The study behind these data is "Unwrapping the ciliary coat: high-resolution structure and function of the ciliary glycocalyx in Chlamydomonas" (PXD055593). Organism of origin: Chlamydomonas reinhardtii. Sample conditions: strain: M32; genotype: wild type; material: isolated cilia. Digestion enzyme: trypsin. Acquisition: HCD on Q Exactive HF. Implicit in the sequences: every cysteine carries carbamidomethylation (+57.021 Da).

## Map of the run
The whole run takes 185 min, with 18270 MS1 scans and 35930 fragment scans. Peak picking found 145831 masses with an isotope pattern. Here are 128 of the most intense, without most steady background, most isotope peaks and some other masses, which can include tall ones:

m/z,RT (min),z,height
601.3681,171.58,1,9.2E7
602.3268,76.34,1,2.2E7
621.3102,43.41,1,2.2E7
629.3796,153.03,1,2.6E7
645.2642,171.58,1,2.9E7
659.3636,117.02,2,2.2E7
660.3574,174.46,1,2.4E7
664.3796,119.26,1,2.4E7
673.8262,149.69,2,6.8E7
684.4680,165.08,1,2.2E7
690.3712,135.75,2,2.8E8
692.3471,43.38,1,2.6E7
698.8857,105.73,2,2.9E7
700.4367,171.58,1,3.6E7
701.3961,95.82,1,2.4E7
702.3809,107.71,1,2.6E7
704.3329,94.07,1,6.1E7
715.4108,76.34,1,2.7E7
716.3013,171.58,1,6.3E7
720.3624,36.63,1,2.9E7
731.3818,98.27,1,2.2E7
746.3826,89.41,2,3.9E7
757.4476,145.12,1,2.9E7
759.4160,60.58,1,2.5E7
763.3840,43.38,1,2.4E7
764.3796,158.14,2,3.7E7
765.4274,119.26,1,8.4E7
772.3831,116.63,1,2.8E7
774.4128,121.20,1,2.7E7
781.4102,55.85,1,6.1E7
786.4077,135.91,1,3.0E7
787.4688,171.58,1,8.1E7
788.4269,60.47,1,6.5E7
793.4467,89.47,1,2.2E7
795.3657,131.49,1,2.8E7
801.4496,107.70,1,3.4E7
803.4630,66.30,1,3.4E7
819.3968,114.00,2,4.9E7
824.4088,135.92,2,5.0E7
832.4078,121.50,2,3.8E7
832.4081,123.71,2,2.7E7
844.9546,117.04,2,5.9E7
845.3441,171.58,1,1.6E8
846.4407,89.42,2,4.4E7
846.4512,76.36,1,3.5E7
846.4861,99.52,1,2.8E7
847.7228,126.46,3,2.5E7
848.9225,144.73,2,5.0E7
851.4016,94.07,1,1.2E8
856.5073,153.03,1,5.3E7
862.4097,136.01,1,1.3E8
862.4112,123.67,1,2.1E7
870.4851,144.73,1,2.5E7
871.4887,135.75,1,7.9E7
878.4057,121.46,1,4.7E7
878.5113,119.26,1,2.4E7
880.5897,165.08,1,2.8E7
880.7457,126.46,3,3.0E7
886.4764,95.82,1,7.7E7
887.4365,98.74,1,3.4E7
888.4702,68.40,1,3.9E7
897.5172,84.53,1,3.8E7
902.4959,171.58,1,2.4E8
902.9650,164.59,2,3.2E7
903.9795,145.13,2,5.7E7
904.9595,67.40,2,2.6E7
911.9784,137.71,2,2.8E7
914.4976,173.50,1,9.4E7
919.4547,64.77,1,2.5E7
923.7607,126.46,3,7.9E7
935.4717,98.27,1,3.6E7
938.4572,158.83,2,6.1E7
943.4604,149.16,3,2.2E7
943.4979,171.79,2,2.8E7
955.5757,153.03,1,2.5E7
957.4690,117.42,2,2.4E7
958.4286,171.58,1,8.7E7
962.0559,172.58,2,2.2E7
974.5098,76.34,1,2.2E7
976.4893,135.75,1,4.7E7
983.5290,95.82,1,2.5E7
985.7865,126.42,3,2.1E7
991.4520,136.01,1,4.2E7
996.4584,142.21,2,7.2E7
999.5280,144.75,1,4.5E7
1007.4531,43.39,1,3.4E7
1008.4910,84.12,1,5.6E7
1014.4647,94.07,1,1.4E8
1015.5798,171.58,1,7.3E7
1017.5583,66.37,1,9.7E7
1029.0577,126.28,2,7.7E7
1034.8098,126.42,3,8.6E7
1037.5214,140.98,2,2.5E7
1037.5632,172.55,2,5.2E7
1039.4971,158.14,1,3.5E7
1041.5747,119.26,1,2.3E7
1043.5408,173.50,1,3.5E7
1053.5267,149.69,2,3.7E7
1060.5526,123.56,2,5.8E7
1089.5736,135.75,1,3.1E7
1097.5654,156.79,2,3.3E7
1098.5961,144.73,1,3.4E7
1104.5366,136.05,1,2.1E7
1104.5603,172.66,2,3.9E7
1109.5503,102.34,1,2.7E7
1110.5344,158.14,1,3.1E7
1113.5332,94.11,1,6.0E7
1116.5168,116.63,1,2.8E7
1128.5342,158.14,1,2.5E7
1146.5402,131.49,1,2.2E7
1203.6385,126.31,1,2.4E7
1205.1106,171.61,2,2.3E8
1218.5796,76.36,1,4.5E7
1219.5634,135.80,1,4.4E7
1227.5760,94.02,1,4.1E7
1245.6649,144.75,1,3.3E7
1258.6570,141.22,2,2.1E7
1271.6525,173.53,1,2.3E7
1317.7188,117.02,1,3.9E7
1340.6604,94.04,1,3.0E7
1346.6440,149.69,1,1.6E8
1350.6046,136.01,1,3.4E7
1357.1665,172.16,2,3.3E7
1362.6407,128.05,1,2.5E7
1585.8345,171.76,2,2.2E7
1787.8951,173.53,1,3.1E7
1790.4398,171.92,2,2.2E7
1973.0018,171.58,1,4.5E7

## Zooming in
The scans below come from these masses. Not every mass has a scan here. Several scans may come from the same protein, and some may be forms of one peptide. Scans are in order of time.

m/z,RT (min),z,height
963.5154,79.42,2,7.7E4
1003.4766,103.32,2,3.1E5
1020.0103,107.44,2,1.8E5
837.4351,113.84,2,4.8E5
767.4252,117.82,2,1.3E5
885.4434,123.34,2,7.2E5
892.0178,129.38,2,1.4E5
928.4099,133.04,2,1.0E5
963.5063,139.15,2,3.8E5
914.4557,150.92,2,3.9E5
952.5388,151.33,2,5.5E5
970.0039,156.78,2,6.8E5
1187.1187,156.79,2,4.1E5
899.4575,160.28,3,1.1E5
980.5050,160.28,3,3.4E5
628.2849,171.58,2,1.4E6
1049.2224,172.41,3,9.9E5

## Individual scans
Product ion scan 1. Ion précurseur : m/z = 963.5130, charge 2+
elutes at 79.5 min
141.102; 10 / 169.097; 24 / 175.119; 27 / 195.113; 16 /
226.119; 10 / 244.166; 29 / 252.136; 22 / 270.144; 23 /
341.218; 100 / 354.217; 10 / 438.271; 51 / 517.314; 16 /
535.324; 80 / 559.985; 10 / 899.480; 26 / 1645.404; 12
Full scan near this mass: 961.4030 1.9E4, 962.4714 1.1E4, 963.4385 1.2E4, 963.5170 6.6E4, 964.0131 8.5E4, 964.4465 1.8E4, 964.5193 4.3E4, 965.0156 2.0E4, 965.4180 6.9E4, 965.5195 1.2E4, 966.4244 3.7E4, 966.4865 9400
Assigned peaks: 244.166 y2 +PK; 341.218 y3 +P; 438.271 y4 +P; 535.324 y5 +P; 169.097 b2 +PA; 270.144 b3 +T; 252.136 b3-H2O; 141.102 a2; 195.113 int. PP; 226.119 int. PAG
Call: PATVDGGAAGAAAPAGGVPPPPK
P(correct): 0.90

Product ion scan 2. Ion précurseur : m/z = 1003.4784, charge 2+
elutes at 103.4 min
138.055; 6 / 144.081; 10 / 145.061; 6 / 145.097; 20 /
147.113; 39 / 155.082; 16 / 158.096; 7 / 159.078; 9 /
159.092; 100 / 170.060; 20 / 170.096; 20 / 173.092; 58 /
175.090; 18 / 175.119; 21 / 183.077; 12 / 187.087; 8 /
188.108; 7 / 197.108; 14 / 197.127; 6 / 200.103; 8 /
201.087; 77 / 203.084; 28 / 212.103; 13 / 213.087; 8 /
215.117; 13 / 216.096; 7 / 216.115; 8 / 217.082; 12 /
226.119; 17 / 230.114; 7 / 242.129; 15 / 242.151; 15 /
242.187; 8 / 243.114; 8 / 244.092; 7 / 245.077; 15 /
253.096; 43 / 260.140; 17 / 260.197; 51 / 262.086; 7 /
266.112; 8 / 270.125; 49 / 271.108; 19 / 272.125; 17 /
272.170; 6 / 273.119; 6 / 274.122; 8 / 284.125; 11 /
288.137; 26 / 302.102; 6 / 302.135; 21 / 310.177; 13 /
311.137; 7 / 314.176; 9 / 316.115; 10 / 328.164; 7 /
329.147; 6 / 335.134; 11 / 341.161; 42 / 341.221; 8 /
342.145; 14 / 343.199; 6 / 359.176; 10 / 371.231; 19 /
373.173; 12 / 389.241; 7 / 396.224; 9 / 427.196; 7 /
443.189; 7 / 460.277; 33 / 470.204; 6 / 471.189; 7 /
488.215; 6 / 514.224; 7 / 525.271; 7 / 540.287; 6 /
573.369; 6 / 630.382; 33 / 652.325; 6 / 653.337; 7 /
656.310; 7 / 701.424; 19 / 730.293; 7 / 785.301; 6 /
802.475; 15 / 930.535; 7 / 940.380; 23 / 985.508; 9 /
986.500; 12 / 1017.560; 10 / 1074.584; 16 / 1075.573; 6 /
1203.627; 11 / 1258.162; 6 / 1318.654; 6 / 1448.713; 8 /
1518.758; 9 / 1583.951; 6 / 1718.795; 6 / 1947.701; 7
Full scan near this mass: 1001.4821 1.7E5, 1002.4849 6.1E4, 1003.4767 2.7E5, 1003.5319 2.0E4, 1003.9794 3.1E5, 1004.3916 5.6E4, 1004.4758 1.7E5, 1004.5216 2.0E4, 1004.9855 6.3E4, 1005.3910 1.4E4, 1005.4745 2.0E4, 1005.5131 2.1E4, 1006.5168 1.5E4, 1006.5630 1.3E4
Assigned peaks: 147.113 y1 +K; 260.197 y2 +L; 389.241 y3 +E; 460.277 y4 +A; 573.369 y5 +L; 630.382 y6 +G; 701.424 y7 +A; 802.475 y8 +T; 930.535 y9 +Q; 1017.560 y10 +S; 1074.584 y11 +G; 1203.627 y12 +E; 1318.654 y13 +D; 1518.758 y15 +AE; 1718.795 y17 +AE; 288.137 b2 +WT; 359.176 b3 +A; 488.215 b4 +E; 242.187 y2-H2O; 371.231 y3-H2O; 270.125 b2-H2O; 341.161 b3-H2O; 470.204 b4-H2O; 785.301 b7-H2O; 260.140 a2; 212.103 int. TAG-H2O; 230.114 int. TAG; 242.151 int. AGL; 272.125 int. AEA; 273.119 int. GSQ; 284.125 int. TAE-H2O; 302.102 int. DEG; 302.135 int. TAE; 316.115 int. AED; 343.199 int. TAGL; 373.173 int. TAEA; 159.092 imm(W)
Call: WTAEAEDEGSQTAGLAELK
P(correct): 0.99

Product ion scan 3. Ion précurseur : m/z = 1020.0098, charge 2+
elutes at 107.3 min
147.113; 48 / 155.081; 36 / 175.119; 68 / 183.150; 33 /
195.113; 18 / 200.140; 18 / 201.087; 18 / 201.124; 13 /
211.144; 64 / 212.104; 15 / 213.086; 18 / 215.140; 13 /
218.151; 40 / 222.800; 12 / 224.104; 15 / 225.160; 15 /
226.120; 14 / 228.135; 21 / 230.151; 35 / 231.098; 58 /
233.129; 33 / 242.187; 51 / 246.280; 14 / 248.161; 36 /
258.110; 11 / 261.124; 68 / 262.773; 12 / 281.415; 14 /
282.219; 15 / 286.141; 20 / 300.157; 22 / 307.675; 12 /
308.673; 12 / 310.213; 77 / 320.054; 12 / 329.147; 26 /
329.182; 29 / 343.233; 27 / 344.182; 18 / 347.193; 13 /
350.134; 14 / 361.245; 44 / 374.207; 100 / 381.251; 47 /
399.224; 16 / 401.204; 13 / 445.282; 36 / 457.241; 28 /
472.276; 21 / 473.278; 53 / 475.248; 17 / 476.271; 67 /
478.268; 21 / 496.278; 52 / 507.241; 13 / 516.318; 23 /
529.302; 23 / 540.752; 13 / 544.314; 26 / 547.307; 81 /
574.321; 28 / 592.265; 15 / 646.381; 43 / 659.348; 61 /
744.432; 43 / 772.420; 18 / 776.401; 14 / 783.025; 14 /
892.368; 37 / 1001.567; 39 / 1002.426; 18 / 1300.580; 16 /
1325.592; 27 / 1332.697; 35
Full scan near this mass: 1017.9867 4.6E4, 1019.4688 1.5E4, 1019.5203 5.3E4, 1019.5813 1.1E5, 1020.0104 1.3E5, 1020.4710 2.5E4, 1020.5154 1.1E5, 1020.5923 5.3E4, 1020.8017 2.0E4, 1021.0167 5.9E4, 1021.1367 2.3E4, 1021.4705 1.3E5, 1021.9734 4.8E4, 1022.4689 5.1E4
Assigned peaks: 147.113 y1 +K; 218.151 y2 +A; 347.193 y3 +E; 475.248 y4 +Q; 574.321 y5 +V; 776.401 y7 +AM; 1325.592 y12; 242.187 b2 +LK; 343.233 b3 +T; 472.276 b4 +E; 200.140 y2-H2O; 201.124 y2-NH3; 329.182 y3-H2O; 457.241 y4-H2O; 225.160 b2-NH3
Call: LKTELEGYEAEAMVQEAK
P(correct): 0.99

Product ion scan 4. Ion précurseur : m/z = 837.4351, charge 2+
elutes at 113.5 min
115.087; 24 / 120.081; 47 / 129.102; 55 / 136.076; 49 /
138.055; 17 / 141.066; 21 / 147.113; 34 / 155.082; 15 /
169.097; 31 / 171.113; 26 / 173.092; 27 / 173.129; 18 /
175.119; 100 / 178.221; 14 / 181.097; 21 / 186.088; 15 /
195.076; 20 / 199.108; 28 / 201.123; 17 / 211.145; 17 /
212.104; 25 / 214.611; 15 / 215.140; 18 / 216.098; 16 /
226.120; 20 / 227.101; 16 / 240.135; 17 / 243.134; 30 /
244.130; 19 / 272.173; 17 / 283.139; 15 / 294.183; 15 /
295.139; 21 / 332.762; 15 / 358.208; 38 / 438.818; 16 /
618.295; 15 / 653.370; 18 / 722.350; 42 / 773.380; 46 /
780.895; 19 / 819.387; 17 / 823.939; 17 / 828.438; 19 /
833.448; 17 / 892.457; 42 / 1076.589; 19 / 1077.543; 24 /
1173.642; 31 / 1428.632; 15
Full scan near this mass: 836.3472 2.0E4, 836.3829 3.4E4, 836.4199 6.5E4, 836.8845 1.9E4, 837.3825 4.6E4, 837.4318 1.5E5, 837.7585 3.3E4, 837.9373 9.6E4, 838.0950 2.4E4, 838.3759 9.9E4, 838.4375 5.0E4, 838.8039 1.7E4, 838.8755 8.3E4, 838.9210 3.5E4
Assigned peaks: 175.119 y1 +R; 722.350 y6; 892.457 y8 +AV; 1076.589 y10 +AI; 1173.642 y11 +P; 173.092 b2 +AT; 618.295 y5-NH3; 155.082 b2-H2O; 828.438 p-H2O^2; 120.081 imm(F)
Call: ATVDNPAIAVSPSEFR
P(correct): 0.90

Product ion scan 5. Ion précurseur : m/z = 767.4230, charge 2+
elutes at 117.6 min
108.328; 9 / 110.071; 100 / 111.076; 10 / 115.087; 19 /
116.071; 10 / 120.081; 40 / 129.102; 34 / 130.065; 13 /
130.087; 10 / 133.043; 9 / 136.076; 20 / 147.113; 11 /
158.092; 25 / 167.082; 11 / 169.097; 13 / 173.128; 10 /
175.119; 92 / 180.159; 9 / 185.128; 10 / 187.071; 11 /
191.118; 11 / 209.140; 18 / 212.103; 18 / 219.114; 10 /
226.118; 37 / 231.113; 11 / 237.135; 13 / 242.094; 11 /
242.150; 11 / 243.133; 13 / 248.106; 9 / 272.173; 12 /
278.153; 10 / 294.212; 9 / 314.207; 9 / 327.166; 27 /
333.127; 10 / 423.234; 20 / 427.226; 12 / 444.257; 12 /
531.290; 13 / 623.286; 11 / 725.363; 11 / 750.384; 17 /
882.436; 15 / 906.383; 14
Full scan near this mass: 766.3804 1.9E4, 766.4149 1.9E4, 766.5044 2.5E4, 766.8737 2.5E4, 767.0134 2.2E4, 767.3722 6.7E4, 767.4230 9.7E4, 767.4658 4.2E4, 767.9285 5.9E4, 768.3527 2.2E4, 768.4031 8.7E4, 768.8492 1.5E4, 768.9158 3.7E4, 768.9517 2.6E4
Assigned peaks: 175.119 y1 +R; 444.257 y4 +PAT; 531.290 y5 +S; 882.436 y8 +DHV; 226.118 b2 +PQ; 327.166 b3 +T; 158.092 y1-NH3; 427.226 y4-NH3; 750.384 y7-NH3; 169.097 int. PA; 209.140 int. HV-CO; 237.135 int. HV; 314.207 int. TLV; 110.071 imm(H); 111.076 imm(H) 13C
Call: PQTLVLDHVSPATR
P(correct): 0.65

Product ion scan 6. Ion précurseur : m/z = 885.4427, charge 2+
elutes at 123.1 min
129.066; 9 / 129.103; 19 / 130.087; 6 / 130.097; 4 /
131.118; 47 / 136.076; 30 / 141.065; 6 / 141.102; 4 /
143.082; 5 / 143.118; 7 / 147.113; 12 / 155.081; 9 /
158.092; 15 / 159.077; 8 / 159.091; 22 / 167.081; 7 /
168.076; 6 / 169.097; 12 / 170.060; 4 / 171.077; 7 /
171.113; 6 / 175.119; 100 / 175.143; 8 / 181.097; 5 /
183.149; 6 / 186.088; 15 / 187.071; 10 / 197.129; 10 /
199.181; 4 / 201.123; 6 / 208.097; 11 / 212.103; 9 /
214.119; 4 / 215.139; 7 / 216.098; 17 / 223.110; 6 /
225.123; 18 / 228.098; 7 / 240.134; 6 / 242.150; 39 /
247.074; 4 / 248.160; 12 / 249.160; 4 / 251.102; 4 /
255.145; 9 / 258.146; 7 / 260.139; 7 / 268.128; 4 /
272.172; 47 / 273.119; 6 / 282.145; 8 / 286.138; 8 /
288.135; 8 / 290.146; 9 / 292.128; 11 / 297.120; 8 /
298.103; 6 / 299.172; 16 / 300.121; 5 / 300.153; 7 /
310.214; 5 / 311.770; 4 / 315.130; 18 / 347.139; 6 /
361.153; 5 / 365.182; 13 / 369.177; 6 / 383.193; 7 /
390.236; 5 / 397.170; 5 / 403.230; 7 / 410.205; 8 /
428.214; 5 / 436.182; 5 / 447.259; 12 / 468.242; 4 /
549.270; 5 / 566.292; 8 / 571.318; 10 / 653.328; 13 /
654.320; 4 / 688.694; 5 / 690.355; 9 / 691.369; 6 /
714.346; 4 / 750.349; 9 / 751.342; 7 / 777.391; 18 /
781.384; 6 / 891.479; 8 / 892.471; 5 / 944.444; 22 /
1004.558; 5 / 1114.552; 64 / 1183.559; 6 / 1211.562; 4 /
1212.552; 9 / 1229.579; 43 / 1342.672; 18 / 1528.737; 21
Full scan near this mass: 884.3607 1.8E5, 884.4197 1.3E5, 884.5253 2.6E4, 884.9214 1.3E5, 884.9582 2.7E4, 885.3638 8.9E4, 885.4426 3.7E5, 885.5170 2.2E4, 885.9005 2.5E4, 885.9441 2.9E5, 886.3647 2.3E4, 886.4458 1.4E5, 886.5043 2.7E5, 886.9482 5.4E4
Assigned peaks: 175.119 y1 +R; 290.146 y2 +D; 403.230 y3 +L; 566.292 y4 +Y; 653.328 y5 +S; 781.384 y6 +Q; 944.444 y7 +Y; 1114.552 y9 +GL; 1229.579 y10 +N(+0.98); 1342.672 y11 +L; 1528.737 y13 +GE; 242.150 b2 +LQ; 299.172 b3 +G; 428.214 b4 +E; 158.092 y1-NH3; 273.119 y2-NH3; 549.270 y4-NH3; 1211.562 y10-H2O; 1212.552 y10-NH3; 225.123 b2-NH3; 282.145 b3-NH3; 410.205 b4-H2O; 143.118 int. GL-CO; 159.077 int. GE-CO; 171.113 int. GL; 186.088 int. QG; 187.071 int. GE; 216.098 int. QS; 223.110 int. SY-CO; 251.102 int. SY; 286.138 int. LN(+0.98)G; 292.128 int. YQ; 297.120 int. QGE-H2O; 300.153 int. GEL; 315.130 int. QGE; 136.076 imm(Y)
Call: LQGELN(+0.98)GLYQSYLDR
P(correct): 0.99

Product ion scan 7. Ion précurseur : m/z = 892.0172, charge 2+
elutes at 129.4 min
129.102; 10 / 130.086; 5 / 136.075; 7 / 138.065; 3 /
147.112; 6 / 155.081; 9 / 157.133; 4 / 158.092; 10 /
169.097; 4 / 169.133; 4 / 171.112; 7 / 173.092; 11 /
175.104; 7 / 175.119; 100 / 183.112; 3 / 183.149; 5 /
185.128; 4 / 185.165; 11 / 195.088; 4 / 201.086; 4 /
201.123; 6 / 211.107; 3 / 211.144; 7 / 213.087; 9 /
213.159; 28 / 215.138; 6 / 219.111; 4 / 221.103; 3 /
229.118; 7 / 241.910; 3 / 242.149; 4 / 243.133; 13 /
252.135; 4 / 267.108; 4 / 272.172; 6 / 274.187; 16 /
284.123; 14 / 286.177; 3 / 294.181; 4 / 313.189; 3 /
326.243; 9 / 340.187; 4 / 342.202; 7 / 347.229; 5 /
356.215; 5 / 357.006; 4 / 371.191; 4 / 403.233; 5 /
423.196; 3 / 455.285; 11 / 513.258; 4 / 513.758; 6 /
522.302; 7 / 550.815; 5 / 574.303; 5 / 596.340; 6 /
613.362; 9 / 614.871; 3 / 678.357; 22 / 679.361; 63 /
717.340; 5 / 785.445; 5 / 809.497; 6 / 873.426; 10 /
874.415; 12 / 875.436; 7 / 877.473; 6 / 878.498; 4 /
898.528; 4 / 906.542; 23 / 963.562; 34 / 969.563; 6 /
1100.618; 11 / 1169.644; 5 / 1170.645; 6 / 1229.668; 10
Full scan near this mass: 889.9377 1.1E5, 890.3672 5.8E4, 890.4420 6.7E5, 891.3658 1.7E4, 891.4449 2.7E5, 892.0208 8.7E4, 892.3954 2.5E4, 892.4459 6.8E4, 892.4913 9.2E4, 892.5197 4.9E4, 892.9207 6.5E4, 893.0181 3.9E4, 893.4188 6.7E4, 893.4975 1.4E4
Assigned peaks: 175.119 y1 +R; 274.187 y2 +V; 403.233 y3 +E; 613.362 y5 +PI; 809.497 y7 +PV; 906.542 y8 +P; 963.562 y9 +G; 1100.618 y10 +H; 550.815 y10^2; 1229.668 y11 +E; 213.159 b2 +VL; 326.243 b3 +L; 455.285 b4 +E; 877.473 b8; 1170.645 b11 +PPV; 158.092 y1-NH3; 596.340 y5-NH3; 185.165 a2; 155.081 int. GP; 183.149 int. PI-CO; 195.088 int. HG; 201.123 int. EV-CO; 211.107 int. EV-H2O; 211.144 int. PI; 215.138 int. LE-CO; 229.118 int. EV; 243.133 int. LE; 252.135 int. GPP; 267.108 int. EH; 294.181 int. PPV; 340.187 int. PIE; 342.202 int. LEV; 356.215 int. LLE; 423.196 int. VEHG
Call: VLLEVEHGPPVPIEVR
P(correct): 0.99

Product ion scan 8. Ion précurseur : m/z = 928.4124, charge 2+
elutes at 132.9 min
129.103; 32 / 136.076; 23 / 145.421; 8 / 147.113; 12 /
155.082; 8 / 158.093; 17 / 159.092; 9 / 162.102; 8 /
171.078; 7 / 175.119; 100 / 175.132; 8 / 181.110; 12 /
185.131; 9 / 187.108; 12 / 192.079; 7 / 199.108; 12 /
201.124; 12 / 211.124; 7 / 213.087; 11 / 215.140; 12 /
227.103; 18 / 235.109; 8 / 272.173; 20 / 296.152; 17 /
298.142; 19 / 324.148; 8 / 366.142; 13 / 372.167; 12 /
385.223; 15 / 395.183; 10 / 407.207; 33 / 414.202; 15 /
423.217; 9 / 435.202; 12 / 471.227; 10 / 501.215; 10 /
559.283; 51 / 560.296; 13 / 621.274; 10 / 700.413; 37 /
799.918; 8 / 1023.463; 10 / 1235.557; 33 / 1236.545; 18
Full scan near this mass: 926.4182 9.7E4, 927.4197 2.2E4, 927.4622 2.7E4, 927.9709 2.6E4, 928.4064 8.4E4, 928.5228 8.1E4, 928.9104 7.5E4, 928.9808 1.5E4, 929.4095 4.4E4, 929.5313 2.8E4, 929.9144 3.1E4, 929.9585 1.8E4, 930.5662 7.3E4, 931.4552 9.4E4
Assigned peaks: 175.119 y1 +R; 559.283 y5; 1023.463 y9; 1235.557 y11 +PD; 227.103 b2 +PE; 298.142 b3 +A; 435.202 b4 +H; 621.274 b5 +W; 158.093 y1-NH3; 471.227 y4-NH3; 199.108 a2; 407.207 a4; 213.087 int. PD; 296.152 int. HW-CO; 324.148 int. HW; 395.183 int. AHW; 159.092 imm(W)
Call: PEAHWPDFAMDAPTDR
P(correct): 0.85

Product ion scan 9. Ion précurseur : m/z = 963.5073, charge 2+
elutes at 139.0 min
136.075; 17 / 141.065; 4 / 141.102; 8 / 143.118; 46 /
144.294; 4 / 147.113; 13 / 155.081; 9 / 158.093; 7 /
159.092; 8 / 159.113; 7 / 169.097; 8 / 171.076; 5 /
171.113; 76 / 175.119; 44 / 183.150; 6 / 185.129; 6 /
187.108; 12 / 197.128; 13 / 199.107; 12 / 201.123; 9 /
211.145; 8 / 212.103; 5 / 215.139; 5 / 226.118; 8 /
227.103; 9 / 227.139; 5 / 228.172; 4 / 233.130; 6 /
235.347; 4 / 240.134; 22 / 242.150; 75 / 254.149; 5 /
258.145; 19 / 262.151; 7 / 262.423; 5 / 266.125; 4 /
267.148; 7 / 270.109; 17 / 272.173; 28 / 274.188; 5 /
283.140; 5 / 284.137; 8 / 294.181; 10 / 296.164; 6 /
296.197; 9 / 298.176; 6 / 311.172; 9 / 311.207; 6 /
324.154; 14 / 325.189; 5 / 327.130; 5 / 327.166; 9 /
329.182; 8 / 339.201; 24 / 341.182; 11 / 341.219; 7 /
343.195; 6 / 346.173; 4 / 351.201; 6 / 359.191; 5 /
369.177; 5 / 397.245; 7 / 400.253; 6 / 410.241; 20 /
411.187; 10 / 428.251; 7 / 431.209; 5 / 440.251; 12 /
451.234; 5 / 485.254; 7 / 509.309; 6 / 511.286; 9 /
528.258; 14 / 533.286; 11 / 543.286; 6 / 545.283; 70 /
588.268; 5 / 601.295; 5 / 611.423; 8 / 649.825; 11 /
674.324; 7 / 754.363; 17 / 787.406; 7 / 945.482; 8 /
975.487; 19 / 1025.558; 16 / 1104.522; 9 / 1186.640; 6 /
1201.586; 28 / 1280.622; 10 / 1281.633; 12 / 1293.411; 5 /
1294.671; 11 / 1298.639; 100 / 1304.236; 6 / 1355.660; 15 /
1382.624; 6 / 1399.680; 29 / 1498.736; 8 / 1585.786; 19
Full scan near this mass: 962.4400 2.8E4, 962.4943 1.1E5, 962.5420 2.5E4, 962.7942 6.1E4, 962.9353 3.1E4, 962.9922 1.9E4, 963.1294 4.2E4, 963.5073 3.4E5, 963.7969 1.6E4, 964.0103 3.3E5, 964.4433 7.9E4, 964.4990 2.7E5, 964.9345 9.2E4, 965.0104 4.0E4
Assigned peaks: 175.119 y1 +R; 262.151 y2 +S; 545.283 y4 +PW; 674.324 y5 +E; 787.406 y6 +L; 975.487 y8 +ST; 1104.522 y9 +E; 1201.586 y10 +P; 601.295 y10^2; 1298.639 y11 +P; 649.825 y11^2; 1399.680 y12 +T; 1585.786 y14 +SV; 171.113 b2 +GL; 242.150 b3 +A; 341.219 b4 +V; 428.251 b5 +S; 158.093 y1-NH3; 528.258 y4-NH3; 1280.622 y11-H2O; 410.241 b5-H2O; 509.309 b6-H2O; 143.118 a2; 400.253 a5; 159.113 int. VS-CO; 169.097 int. VS-H2O; 185.129 int. LA; 187.108 int. VS; 197.128 int. TL-H2O; 199.107 int. TP; 201.123 int. VT; 215.139 int. TL; 227.103 int. PE; 240.134 int. AVS-H2O; 258.145 int. AVS; 284.137 int. PW; 298.176 int. VTP; 324.154 int. PPE; 411.187 int. PPES; 159.092 imm(W); 1281.633 y11-H2O 13C
Call: GLAVSVTPPESTLEPWSR
P(correct): 0.99

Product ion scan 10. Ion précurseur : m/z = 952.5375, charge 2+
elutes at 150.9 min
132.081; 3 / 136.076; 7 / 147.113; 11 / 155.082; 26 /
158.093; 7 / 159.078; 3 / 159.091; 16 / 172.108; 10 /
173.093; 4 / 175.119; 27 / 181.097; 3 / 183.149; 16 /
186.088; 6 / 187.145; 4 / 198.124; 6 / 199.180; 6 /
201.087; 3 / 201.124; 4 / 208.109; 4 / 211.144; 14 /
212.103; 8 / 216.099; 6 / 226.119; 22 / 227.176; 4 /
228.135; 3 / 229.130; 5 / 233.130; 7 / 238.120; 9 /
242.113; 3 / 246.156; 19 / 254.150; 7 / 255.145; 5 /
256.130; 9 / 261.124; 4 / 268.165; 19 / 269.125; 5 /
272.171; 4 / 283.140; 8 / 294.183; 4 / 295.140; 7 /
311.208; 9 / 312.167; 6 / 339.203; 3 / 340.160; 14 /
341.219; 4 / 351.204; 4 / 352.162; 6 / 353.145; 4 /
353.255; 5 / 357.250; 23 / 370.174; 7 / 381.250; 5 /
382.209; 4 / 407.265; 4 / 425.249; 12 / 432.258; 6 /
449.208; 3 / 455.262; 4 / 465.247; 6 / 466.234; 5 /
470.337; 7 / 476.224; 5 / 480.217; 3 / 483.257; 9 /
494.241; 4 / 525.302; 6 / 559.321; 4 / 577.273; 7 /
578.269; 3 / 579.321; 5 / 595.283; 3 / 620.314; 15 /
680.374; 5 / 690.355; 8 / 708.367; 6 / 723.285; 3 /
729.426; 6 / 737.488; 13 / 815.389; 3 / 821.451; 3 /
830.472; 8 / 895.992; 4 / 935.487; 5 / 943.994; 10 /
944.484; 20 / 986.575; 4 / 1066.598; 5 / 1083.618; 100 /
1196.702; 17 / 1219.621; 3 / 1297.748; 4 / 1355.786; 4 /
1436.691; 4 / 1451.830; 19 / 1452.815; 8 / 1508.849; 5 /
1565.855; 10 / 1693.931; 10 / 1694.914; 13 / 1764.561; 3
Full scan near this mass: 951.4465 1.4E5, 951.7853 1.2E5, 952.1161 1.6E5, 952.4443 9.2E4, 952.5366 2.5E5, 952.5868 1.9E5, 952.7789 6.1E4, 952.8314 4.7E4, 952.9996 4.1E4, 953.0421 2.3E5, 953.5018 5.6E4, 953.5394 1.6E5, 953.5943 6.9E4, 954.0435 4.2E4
Assigned peaks: 175.119 y1 +R; 246.156 y2 +A; 559.321 y5 +IAE; 729.426 y7 +GI; 830.472 y8 +T; 986.575 y10 +GV; 1083.618 y11 +P; 1196.702 y12 +L; 1297.748 y13 +T; 1451.830 y15 +PG; 1508.849 y16 +G; 1565.855 y17 +G; 1693.931 y19 +GA; 895.992 y20^2 +P; 211.144 b2 +LP; 268.165 b3 +G; 339.203 b4 +A; 708.367 b9; 821.451 b10 +L; 158.093 y1-NH3; 229.130 y2-NH3; 1066.598 y11-NH3; 690.355 b9-H2O; 183.149 a2; 311.208 a4; 680.374 a9; 186.088 int. GAG; 212.103 int. GGP; 226.119 int. PGA; 238.120 int. PGT-H2O; 254.150 int. PGV; 256.130 int. PGT; 269.125 int. GGPG; 283.140 int. PGAG; 340.160 int. PGAGG; 525.302 int. PGVTGI
Call: LPGAGGPGTLPGVTGIIAEAR
P(correct): 0.99

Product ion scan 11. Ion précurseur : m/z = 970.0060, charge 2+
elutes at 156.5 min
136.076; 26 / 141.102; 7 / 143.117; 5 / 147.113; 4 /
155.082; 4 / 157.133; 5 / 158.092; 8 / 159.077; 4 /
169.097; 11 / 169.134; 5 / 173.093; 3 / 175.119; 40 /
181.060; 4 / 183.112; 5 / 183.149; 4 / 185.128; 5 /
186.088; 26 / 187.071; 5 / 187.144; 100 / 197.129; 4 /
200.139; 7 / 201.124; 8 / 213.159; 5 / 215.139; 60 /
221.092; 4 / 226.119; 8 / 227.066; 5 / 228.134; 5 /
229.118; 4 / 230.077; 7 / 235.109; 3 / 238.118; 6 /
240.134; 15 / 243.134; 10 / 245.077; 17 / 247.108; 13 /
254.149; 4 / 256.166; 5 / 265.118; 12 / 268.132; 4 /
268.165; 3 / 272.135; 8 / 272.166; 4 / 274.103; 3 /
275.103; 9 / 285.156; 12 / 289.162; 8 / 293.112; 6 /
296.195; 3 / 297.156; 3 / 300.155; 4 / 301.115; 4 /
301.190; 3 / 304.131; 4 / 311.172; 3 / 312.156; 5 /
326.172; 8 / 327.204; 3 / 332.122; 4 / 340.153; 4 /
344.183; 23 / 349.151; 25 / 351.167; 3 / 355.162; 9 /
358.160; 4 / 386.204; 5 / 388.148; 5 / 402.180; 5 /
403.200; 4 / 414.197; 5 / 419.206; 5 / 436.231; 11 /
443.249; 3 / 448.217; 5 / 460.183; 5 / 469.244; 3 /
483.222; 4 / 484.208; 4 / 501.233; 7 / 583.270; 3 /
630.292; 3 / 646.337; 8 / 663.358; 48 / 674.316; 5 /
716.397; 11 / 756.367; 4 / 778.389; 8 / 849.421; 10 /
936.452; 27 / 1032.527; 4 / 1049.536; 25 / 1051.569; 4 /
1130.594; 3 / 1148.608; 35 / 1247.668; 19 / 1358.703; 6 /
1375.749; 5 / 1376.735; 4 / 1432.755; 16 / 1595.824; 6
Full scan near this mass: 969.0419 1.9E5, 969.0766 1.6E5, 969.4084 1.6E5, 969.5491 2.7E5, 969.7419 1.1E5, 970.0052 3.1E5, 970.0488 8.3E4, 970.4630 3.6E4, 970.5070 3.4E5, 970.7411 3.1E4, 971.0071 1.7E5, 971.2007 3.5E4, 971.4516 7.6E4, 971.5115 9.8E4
Assigned peaks: 175.119 y1 +R; 289.162 y2 +N; 436.231 y3 +F; 663.358 y5 +NI; 778.389 y6 +D; 849.421 y7 +A; 936.452 y8 +S; 1049.536 y9 +L; 1148.608 y10 +V; 1247.668 y11 +V; 1375.749 y12 +Q; 1432.755 y13 +G; 1595.824 y14 +Y; 215.139 b2 +TL; 344.183 b3 +E; 158.092 y1-NH3; 272.135 y2-NH3; 419.206 y3-NH3; 646.337 y5-NH3; 1130.594 y10-H2O; 1358.703 y12-NH3; 197.129 b2-H2O; 326.172 b3-H2O; 674.316 b6-H2O; 187.144 a2; 159.077 int. SA; 183.112 int. LS-H2O; 186.088 int. GQ; 187.071 int. AD; 200.139 int. QV-CO; 201.124 int. LS; 213.159 int. VL; 221.092 int. YG; 228.134 int. QV; 230.077 int. DN; 243.134 int. LE; 265.118 int. EY-CO; 274.103 int. SAD; 275.103 int. EY-H2O; 285.156 int. GQV; 293.112 int. EY; 301.115 int. ADN; 327.204 int. QVV; 349.151 int. YGQ; 388.148 int. SADN; 414.197 int. ADNI; 448.217 int. YGQV; 136.076 imm(Y)
Call: TLEYGQVVLSADNIFNR
P(correct): 0.99

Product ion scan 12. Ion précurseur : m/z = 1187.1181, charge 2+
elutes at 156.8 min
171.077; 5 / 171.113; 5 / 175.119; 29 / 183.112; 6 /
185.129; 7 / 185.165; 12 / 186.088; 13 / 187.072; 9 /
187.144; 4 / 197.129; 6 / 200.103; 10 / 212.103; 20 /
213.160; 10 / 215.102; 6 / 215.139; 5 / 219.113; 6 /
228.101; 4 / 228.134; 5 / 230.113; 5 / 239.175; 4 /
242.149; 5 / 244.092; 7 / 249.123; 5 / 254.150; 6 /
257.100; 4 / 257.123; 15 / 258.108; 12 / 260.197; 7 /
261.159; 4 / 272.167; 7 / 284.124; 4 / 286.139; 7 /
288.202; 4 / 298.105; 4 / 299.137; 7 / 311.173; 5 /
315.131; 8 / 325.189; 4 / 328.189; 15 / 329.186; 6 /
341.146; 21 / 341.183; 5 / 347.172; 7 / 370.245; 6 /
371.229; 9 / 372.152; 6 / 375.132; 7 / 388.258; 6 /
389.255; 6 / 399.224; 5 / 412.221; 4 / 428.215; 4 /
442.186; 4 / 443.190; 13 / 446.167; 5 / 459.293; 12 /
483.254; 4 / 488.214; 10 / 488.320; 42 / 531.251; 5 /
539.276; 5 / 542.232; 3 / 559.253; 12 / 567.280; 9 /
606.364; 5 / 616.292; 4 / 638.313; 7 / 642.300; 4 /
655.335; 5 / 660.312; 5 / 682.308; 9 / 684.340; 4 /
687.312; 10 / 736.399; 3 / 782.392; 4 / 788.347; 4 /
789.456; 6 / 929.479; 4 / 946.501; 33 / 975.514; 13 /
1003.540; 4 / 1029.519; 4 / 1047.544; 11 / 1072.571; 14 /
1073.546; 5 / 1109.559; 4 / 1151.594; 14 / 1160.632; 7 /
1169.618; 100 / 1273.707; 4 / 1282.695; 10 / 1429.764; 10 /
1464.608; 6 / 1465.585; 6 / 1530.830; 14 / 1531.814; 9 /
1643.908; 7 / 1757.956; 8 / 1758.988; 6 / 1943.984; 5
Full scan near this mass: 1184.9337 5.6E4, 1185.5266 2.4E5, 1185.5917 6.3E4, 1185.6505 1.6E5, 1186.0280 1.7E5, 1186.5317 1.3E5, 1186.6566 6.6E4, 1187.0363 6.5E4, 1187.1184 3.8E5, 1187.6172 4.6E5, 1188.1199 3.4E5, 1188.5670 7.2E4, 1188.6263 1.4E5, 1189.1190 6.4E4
Assigned peaks: 175.119 y1 +R; 288.202 y2 +L; 389.255 y3 +T; 488.320 y4 +V; 789.456 y7 +SVD; 975.514 y9 +GE; 1072.571 y10 +P; 1169.618 y11 +P; 1282.695 y12 +L; 1429.764 y13 +F; 1530.830 y14 +T; 1643.908 y15 +L; 1757.956 y17 +GG; 1943.984 y19 +AD; 171.113 b2 +LG; 616.292 b7; 1151.594 y11-H2O; 254.150 b3-H2O; 341.183 b4-H2O; 412.221 b5-H2O; 483.254 b6-H2O; 1073.546 b12-H2O; 212.103 int. SAA-H2O; 228.134 int. GGL; 230.113 int. SAA; 244.092 int. ADG; 258.108 int. AAD; 284.124 int. PGE; 315.131 int. AADG; 567.280 int. PPGESV
Call: LGTSAADGGLTFLPPGESVDVTLR
P(correct): 0.99

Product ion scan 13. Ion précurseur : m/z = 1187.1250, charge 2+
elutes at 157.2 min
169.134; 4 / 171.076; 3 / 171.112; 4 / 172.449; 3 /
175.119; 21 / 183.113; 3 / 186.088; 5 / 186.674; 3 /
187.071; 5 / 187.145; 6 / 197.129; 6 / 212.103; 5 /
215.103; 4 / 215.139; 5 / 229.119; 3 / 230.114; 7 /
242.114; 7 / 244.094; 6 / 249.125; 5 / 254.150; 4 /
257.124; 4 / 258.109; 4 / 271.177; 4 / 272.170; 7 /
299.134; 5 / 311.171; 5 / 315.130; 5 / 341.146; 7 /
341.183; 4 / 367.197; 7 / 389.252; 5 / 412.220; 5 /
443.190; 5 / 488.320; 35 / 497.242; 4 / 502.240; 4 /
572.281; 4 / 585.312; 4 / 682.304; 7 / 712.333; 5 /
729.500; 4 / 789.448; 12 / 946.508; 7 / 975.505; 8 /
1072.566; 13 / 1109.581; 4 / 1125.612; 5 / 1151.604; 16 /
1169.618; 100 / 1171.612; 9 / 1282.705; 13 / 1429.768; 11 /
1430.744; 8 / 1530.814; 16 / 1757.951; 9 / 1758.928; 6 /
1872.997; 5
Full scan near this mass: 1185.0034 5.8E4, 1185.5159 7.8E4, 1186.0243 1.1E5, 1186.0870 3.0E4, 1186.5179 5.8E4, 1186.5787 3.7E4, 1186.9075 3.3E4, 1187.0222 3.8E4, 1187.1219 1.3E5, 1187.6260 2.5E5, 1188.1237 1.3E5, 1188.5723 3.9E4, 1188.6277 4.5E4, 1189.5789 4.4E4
Same precursor as scan 12 and at about the same time. Shared peaks include that scan's y7, y9, y10, y11, y12, y13, y14 and y17.
Assigned peaks: 175.119 y1 +R; 389.252 y3 +TL; 488.320 y4 +V; 789.448 y7 +SVD; 975.505 y9 +GE; 1072.566 y10 +P; 1169.618 y11 +P; 1282.705 y12 +L; 1429.768 y13 +F; 1530.814 y14 +T; 1757.951 y17 +GGL; 1872.997 y18 +D; 171.112 b2 +LG; 271.177 y2-NH3; 1151.604 y11-H2O; 254.150 b3-H2O; 341.183 b4-H2O; 412.220 b5-H2O; 712.333 b9-H2O; 187.071 int. AD; 187.145 int. LT-CO; 197.129 int. LT-H2O; 212.103 int. SAA-H2O; 215.103 int. VD; 215.139 int. LT; 230.114 int. SAA; 244.094 int. ADG; 249.125 int. TF; 258.109 int. AAD; 315.130 int. AADG
Call: LGTSAADGGLTFLPPGESVDVTLR
P(correct): 0.99

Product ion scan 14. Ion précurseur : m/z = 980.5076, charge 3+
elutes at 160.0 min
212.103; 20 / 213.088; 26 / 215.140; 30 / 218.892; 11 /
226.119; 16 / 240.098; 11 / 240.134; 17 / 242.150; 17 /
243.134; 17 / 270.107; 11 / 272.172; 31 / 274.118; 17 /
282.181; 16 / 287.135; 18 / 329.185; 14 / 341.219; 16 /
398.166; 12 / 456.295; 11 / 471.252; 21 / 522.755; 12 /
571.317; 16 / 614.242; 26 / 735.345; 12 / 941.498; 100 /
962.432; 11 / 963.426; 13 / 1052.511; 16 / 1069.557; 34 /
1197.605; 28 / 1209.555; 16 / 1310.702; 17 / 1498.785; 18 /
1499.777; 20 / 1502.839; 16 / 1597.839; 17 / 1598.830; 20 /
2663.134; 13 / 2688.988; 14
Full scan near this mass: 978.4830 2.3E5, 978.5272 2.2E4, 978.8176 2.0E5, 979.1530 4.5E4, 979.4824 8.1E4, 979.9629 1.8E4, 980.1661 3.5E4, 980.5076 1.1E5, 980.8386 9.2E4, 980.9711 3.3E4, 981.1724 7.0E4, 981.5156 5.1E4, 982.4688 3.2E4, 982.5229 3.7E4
Assigned peaks: 941.498 y9; 471.252 y9^2; 1069.557 y10 +Q; 1197.605 y11 +Q; 1310.702 y12 +I; 1498.785 y14 +TS; 1597.839 y15 +V; 243.134 b2 +LE; 215.140 a2; 270.107 int. PDG; 287.135 int. GQT; 329.185 int. SIQ; 398.166 int. PDGQ; 614.242 int. PDGQTD; 1499.777 y14 13C; 1598.830 y15 13C
Call: LEPDGQTDLSWVVTSIQQPGSHAAFVR picked at isotope +1
P(correct): 0.90

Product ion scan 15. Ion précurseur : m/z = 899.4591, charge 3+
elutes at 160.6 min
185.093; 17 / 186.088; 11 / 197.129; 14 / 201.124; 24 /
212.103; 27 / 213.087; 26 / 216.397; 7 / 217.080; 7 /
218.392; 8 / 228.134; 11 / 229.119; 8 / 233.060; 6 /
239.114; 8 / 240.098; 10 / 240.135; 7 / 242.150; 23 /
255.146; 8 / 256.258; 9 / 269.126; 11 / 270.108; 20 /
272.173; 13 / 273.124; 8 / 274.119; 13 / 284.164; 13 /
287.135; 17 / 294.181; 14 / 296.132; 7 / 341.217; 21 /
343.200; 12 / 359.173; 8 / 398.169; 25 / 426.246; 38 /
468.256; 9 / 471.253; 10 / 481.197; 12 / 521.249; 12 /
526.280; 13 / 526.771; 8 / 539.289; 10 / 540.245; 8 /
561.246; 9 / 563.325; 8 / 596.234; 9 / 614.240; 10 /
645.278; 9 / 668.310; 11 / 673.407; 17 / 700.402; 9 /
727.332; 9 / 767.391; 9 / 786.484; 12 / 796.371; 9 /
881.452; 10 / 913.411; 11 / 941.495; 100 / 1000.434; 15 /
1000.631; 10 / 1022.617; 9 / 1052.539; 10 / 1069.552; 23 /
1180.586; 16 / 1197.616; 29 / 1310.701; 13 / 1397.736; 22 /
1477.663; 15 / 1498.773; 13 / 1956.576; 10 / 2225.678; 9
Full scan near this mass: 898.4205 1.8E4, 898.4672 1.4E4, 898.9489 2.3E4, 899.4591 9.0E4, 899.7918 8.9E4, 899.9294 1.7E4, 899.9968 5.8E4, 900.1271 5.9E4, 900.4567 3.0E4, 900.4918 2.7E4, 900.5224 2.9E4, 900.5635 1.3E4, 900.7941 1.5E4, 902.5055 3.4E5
Assigned peaks: 563.325 y5; 700.402 y6 +H; 941.495 y9 +PGS; 471.253 y9^2; 1069.552 y10 +Q; 1197.616 y11 +Q; 1310.701 y12 +I; 1397.736 y13 +S; 1498.773 y14 +T; 213.087 b2 +PD; 270.108 b3 +G; 398.169 b4 +Q; 614.240 b6 +TD; 727.332 b7 +L; 1000.434 b9 +SW; 1052.539 y10-NH3; 526.280 y10-H2O^2; 526.771 y10-NH3^2; 481.197 b5-H2O; 596.234 b6-H2O; 1180.586 b11-H2O; 185.093 a2; 186.088 int. GQ; 201.124 int. LS; 217.080 int. TD; 229.119 int. DL; 242.150 int. IQ; 269.126 int. GQT-H2O; 274.119 int. SW; 287.135 int. GQT; 521.249 int. PGSHAA
Call: PDGQTDLSWVVTSIQQPGSHAAFVR
P(correct): 0.99

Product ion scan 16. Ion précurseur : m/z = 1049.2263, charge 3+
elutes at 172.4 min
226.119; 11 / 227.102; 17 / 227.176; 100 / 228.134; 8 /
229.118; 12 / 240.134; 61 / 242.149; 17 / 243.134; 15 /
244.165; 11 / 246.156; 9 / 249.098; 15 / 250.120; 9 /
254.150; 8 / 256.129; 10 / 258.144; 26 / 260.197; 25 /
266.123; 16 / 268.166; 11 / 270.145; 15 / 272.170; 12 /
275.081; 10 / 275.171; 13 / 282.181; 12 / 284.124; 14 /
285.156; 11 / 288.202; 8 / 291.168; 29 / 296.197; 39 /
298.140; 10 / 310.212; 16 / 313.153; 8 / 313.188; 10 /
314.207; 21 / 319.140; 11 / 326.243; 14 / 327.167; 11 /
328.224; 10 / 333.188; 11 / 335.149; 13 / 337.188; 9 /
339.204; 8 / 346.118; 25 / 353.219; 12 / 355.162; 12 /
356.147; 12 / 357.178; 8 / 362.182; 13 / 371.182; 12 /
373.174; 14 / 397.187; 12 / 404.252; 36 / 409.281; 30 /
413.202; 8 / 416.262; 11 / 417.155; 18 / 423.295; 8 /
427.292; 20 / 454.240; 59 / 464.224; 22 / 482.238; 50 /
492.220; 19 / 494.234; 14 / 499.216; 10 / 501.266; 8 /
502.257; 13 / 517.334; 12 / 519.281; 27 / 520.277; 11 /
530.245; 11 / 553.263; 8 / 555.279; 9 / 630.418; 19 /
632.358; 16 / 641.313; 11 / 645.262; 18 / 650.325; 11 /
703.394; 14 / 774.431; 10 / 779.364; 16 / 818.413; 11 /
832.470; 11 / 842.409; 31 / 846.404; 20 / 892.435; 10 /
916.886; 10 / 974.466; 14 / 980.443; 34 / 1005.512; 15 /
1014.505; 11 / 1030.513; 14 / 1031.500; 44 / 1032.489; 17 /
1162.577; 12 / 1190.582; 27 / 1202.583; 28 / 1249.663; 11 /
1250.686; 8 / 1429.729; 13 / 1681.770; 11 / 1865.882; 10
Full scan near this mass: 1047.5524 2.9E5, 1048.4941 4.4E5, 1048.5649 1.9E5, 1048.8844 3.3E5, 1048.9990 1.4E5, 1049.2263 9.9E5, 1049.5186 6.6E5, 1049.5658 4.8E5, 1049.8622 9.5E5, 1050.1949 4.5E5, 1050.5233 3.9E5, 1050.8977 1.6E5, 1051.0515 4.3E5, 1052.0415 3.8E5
Assigned peaks: 260.197 y2 +IK; 517.334 y5 +GSI; 630.418 y6 +L; 832.470 y8 +SD; 1249.663 y12; 482.238 b5; 650.325 b7 +PA; 779.364 b8 +E; 980.443 b10 +SN; 1190.582 b12 +PL; 842.409 b16^2; 270.145 b3-H2O; 327.167 b4-H2O; 464.224 b5-H2O; 530.245 b11-H2O^2; 454.240 a5; 1162.577 a12
Call: SSIGHPAESNPLHQLDVIGNFVSDLGSIIK picked at isotope +1
P(correct): 0.85

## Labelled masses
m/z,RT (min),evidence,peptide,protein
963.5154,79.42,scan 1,PATVDGGAAGAAAPAGGVPPPPK,Deleted in lung and esophageal cancer protein 1 Ig-like domain-containing protein (A0A2K3DQM4)
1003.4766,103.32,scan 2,WTAEAEDEGSQTAGLAELK,Deleted in lung and esophageal cancer protein 1 Ig-like domain-containing protein (A0A2K3DQM4)
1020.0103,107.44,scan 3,LKTELEGYEAEAMVQEAK,FAP73
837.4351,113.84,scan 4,ATVDNPAIAVSPSEFR,Deleted in lung and esophageal cancer protein 1 Ig-like domain-containing protein (A0A2K3DQM4)
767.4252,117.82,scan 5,PQTLVLDHVSPATR (uncertain),"FAP73, if the peptide is right"
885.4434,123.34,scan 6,LQGELN(+0.98)GLYQSYLDR,Uncharacterized protein (A0A2K3CQB1)
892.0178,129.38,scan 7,VLLEVEHGPPVPIEVR,Deleted in lung and esophageal cancer protein 1 Ig-like domain-containing protein (A0A2K3DQM4)
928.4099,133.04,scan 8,PEAHWPDFAMDAPTDR,Deleted in lung and esophageal cancer protein 1 Ig-like domain-containing protein (A0A2K3DQM4)
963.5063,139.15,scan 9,GLAVSVTPPESTLEPWSR,Deleted in lung and esophageal cancer protein 1 Ig-like domain-containing protein (A0A2K3DQM4)
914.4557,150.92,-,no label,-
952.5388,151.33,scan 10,LPGAGGPGTLPGVTGIIAEAR,Deleted in lung and esophageal cancer protein 1 Ig-like domain-containing protein (A0A2K3DQM4)
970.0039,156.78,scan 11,TLEYGQVVLSADNIFNR,FAP73
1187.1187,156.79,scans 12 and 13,LGTSAADGGLTFLPPGESVDVTLR,Deleted in lung and esophageal cancer protein 1 Ig-like domain-containing protein (A0A2K3DQM4)
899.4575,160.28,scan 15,PDGQTDLSWVVTSIQQPGSHAAFVR,Deleted in lung and esophageal cancer protein 1 Ig-like domain-containing protein (A0A2K3DQM4)
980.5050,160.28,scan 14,LEPDGQTDLSWVVTSIQQPGSHAAFVR picked at isotope +1,Deleted in lung and esophageal cancer protein 1 Ig-like domain-containing protein (A0A2K3DQM4)
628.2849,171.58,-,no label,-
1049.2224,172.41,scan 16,SSIGHPAESNPLHQLDVIGNFVSDLGSIIK picked at isotope +1,FAP73

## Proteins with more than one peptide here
- Scans 1, 2, 4, 7, 8, 9, 10, 12, 13, 14 and 15: 10 peptides of Deleted in lung and esophageal cancer protein 1 Ig-like domain-containing protein (CHLRE_06g296850v5, A0A2K3DQM4). These scans cover residues 431-446, 827-842, 870-885, 1156-1174, 1537-1554, 1819-1845, 1899-1922 and 2097-2140 of its 2215 residues.
- Scans 3, 11 and 16: 3 peptides of Cilia- and flagella-associated protein 73 (FAP73, M1V4Y8). These scans cover residues 210-227, 239-255 and 260-289 of its 308 residues. Scan 5 may belong here too.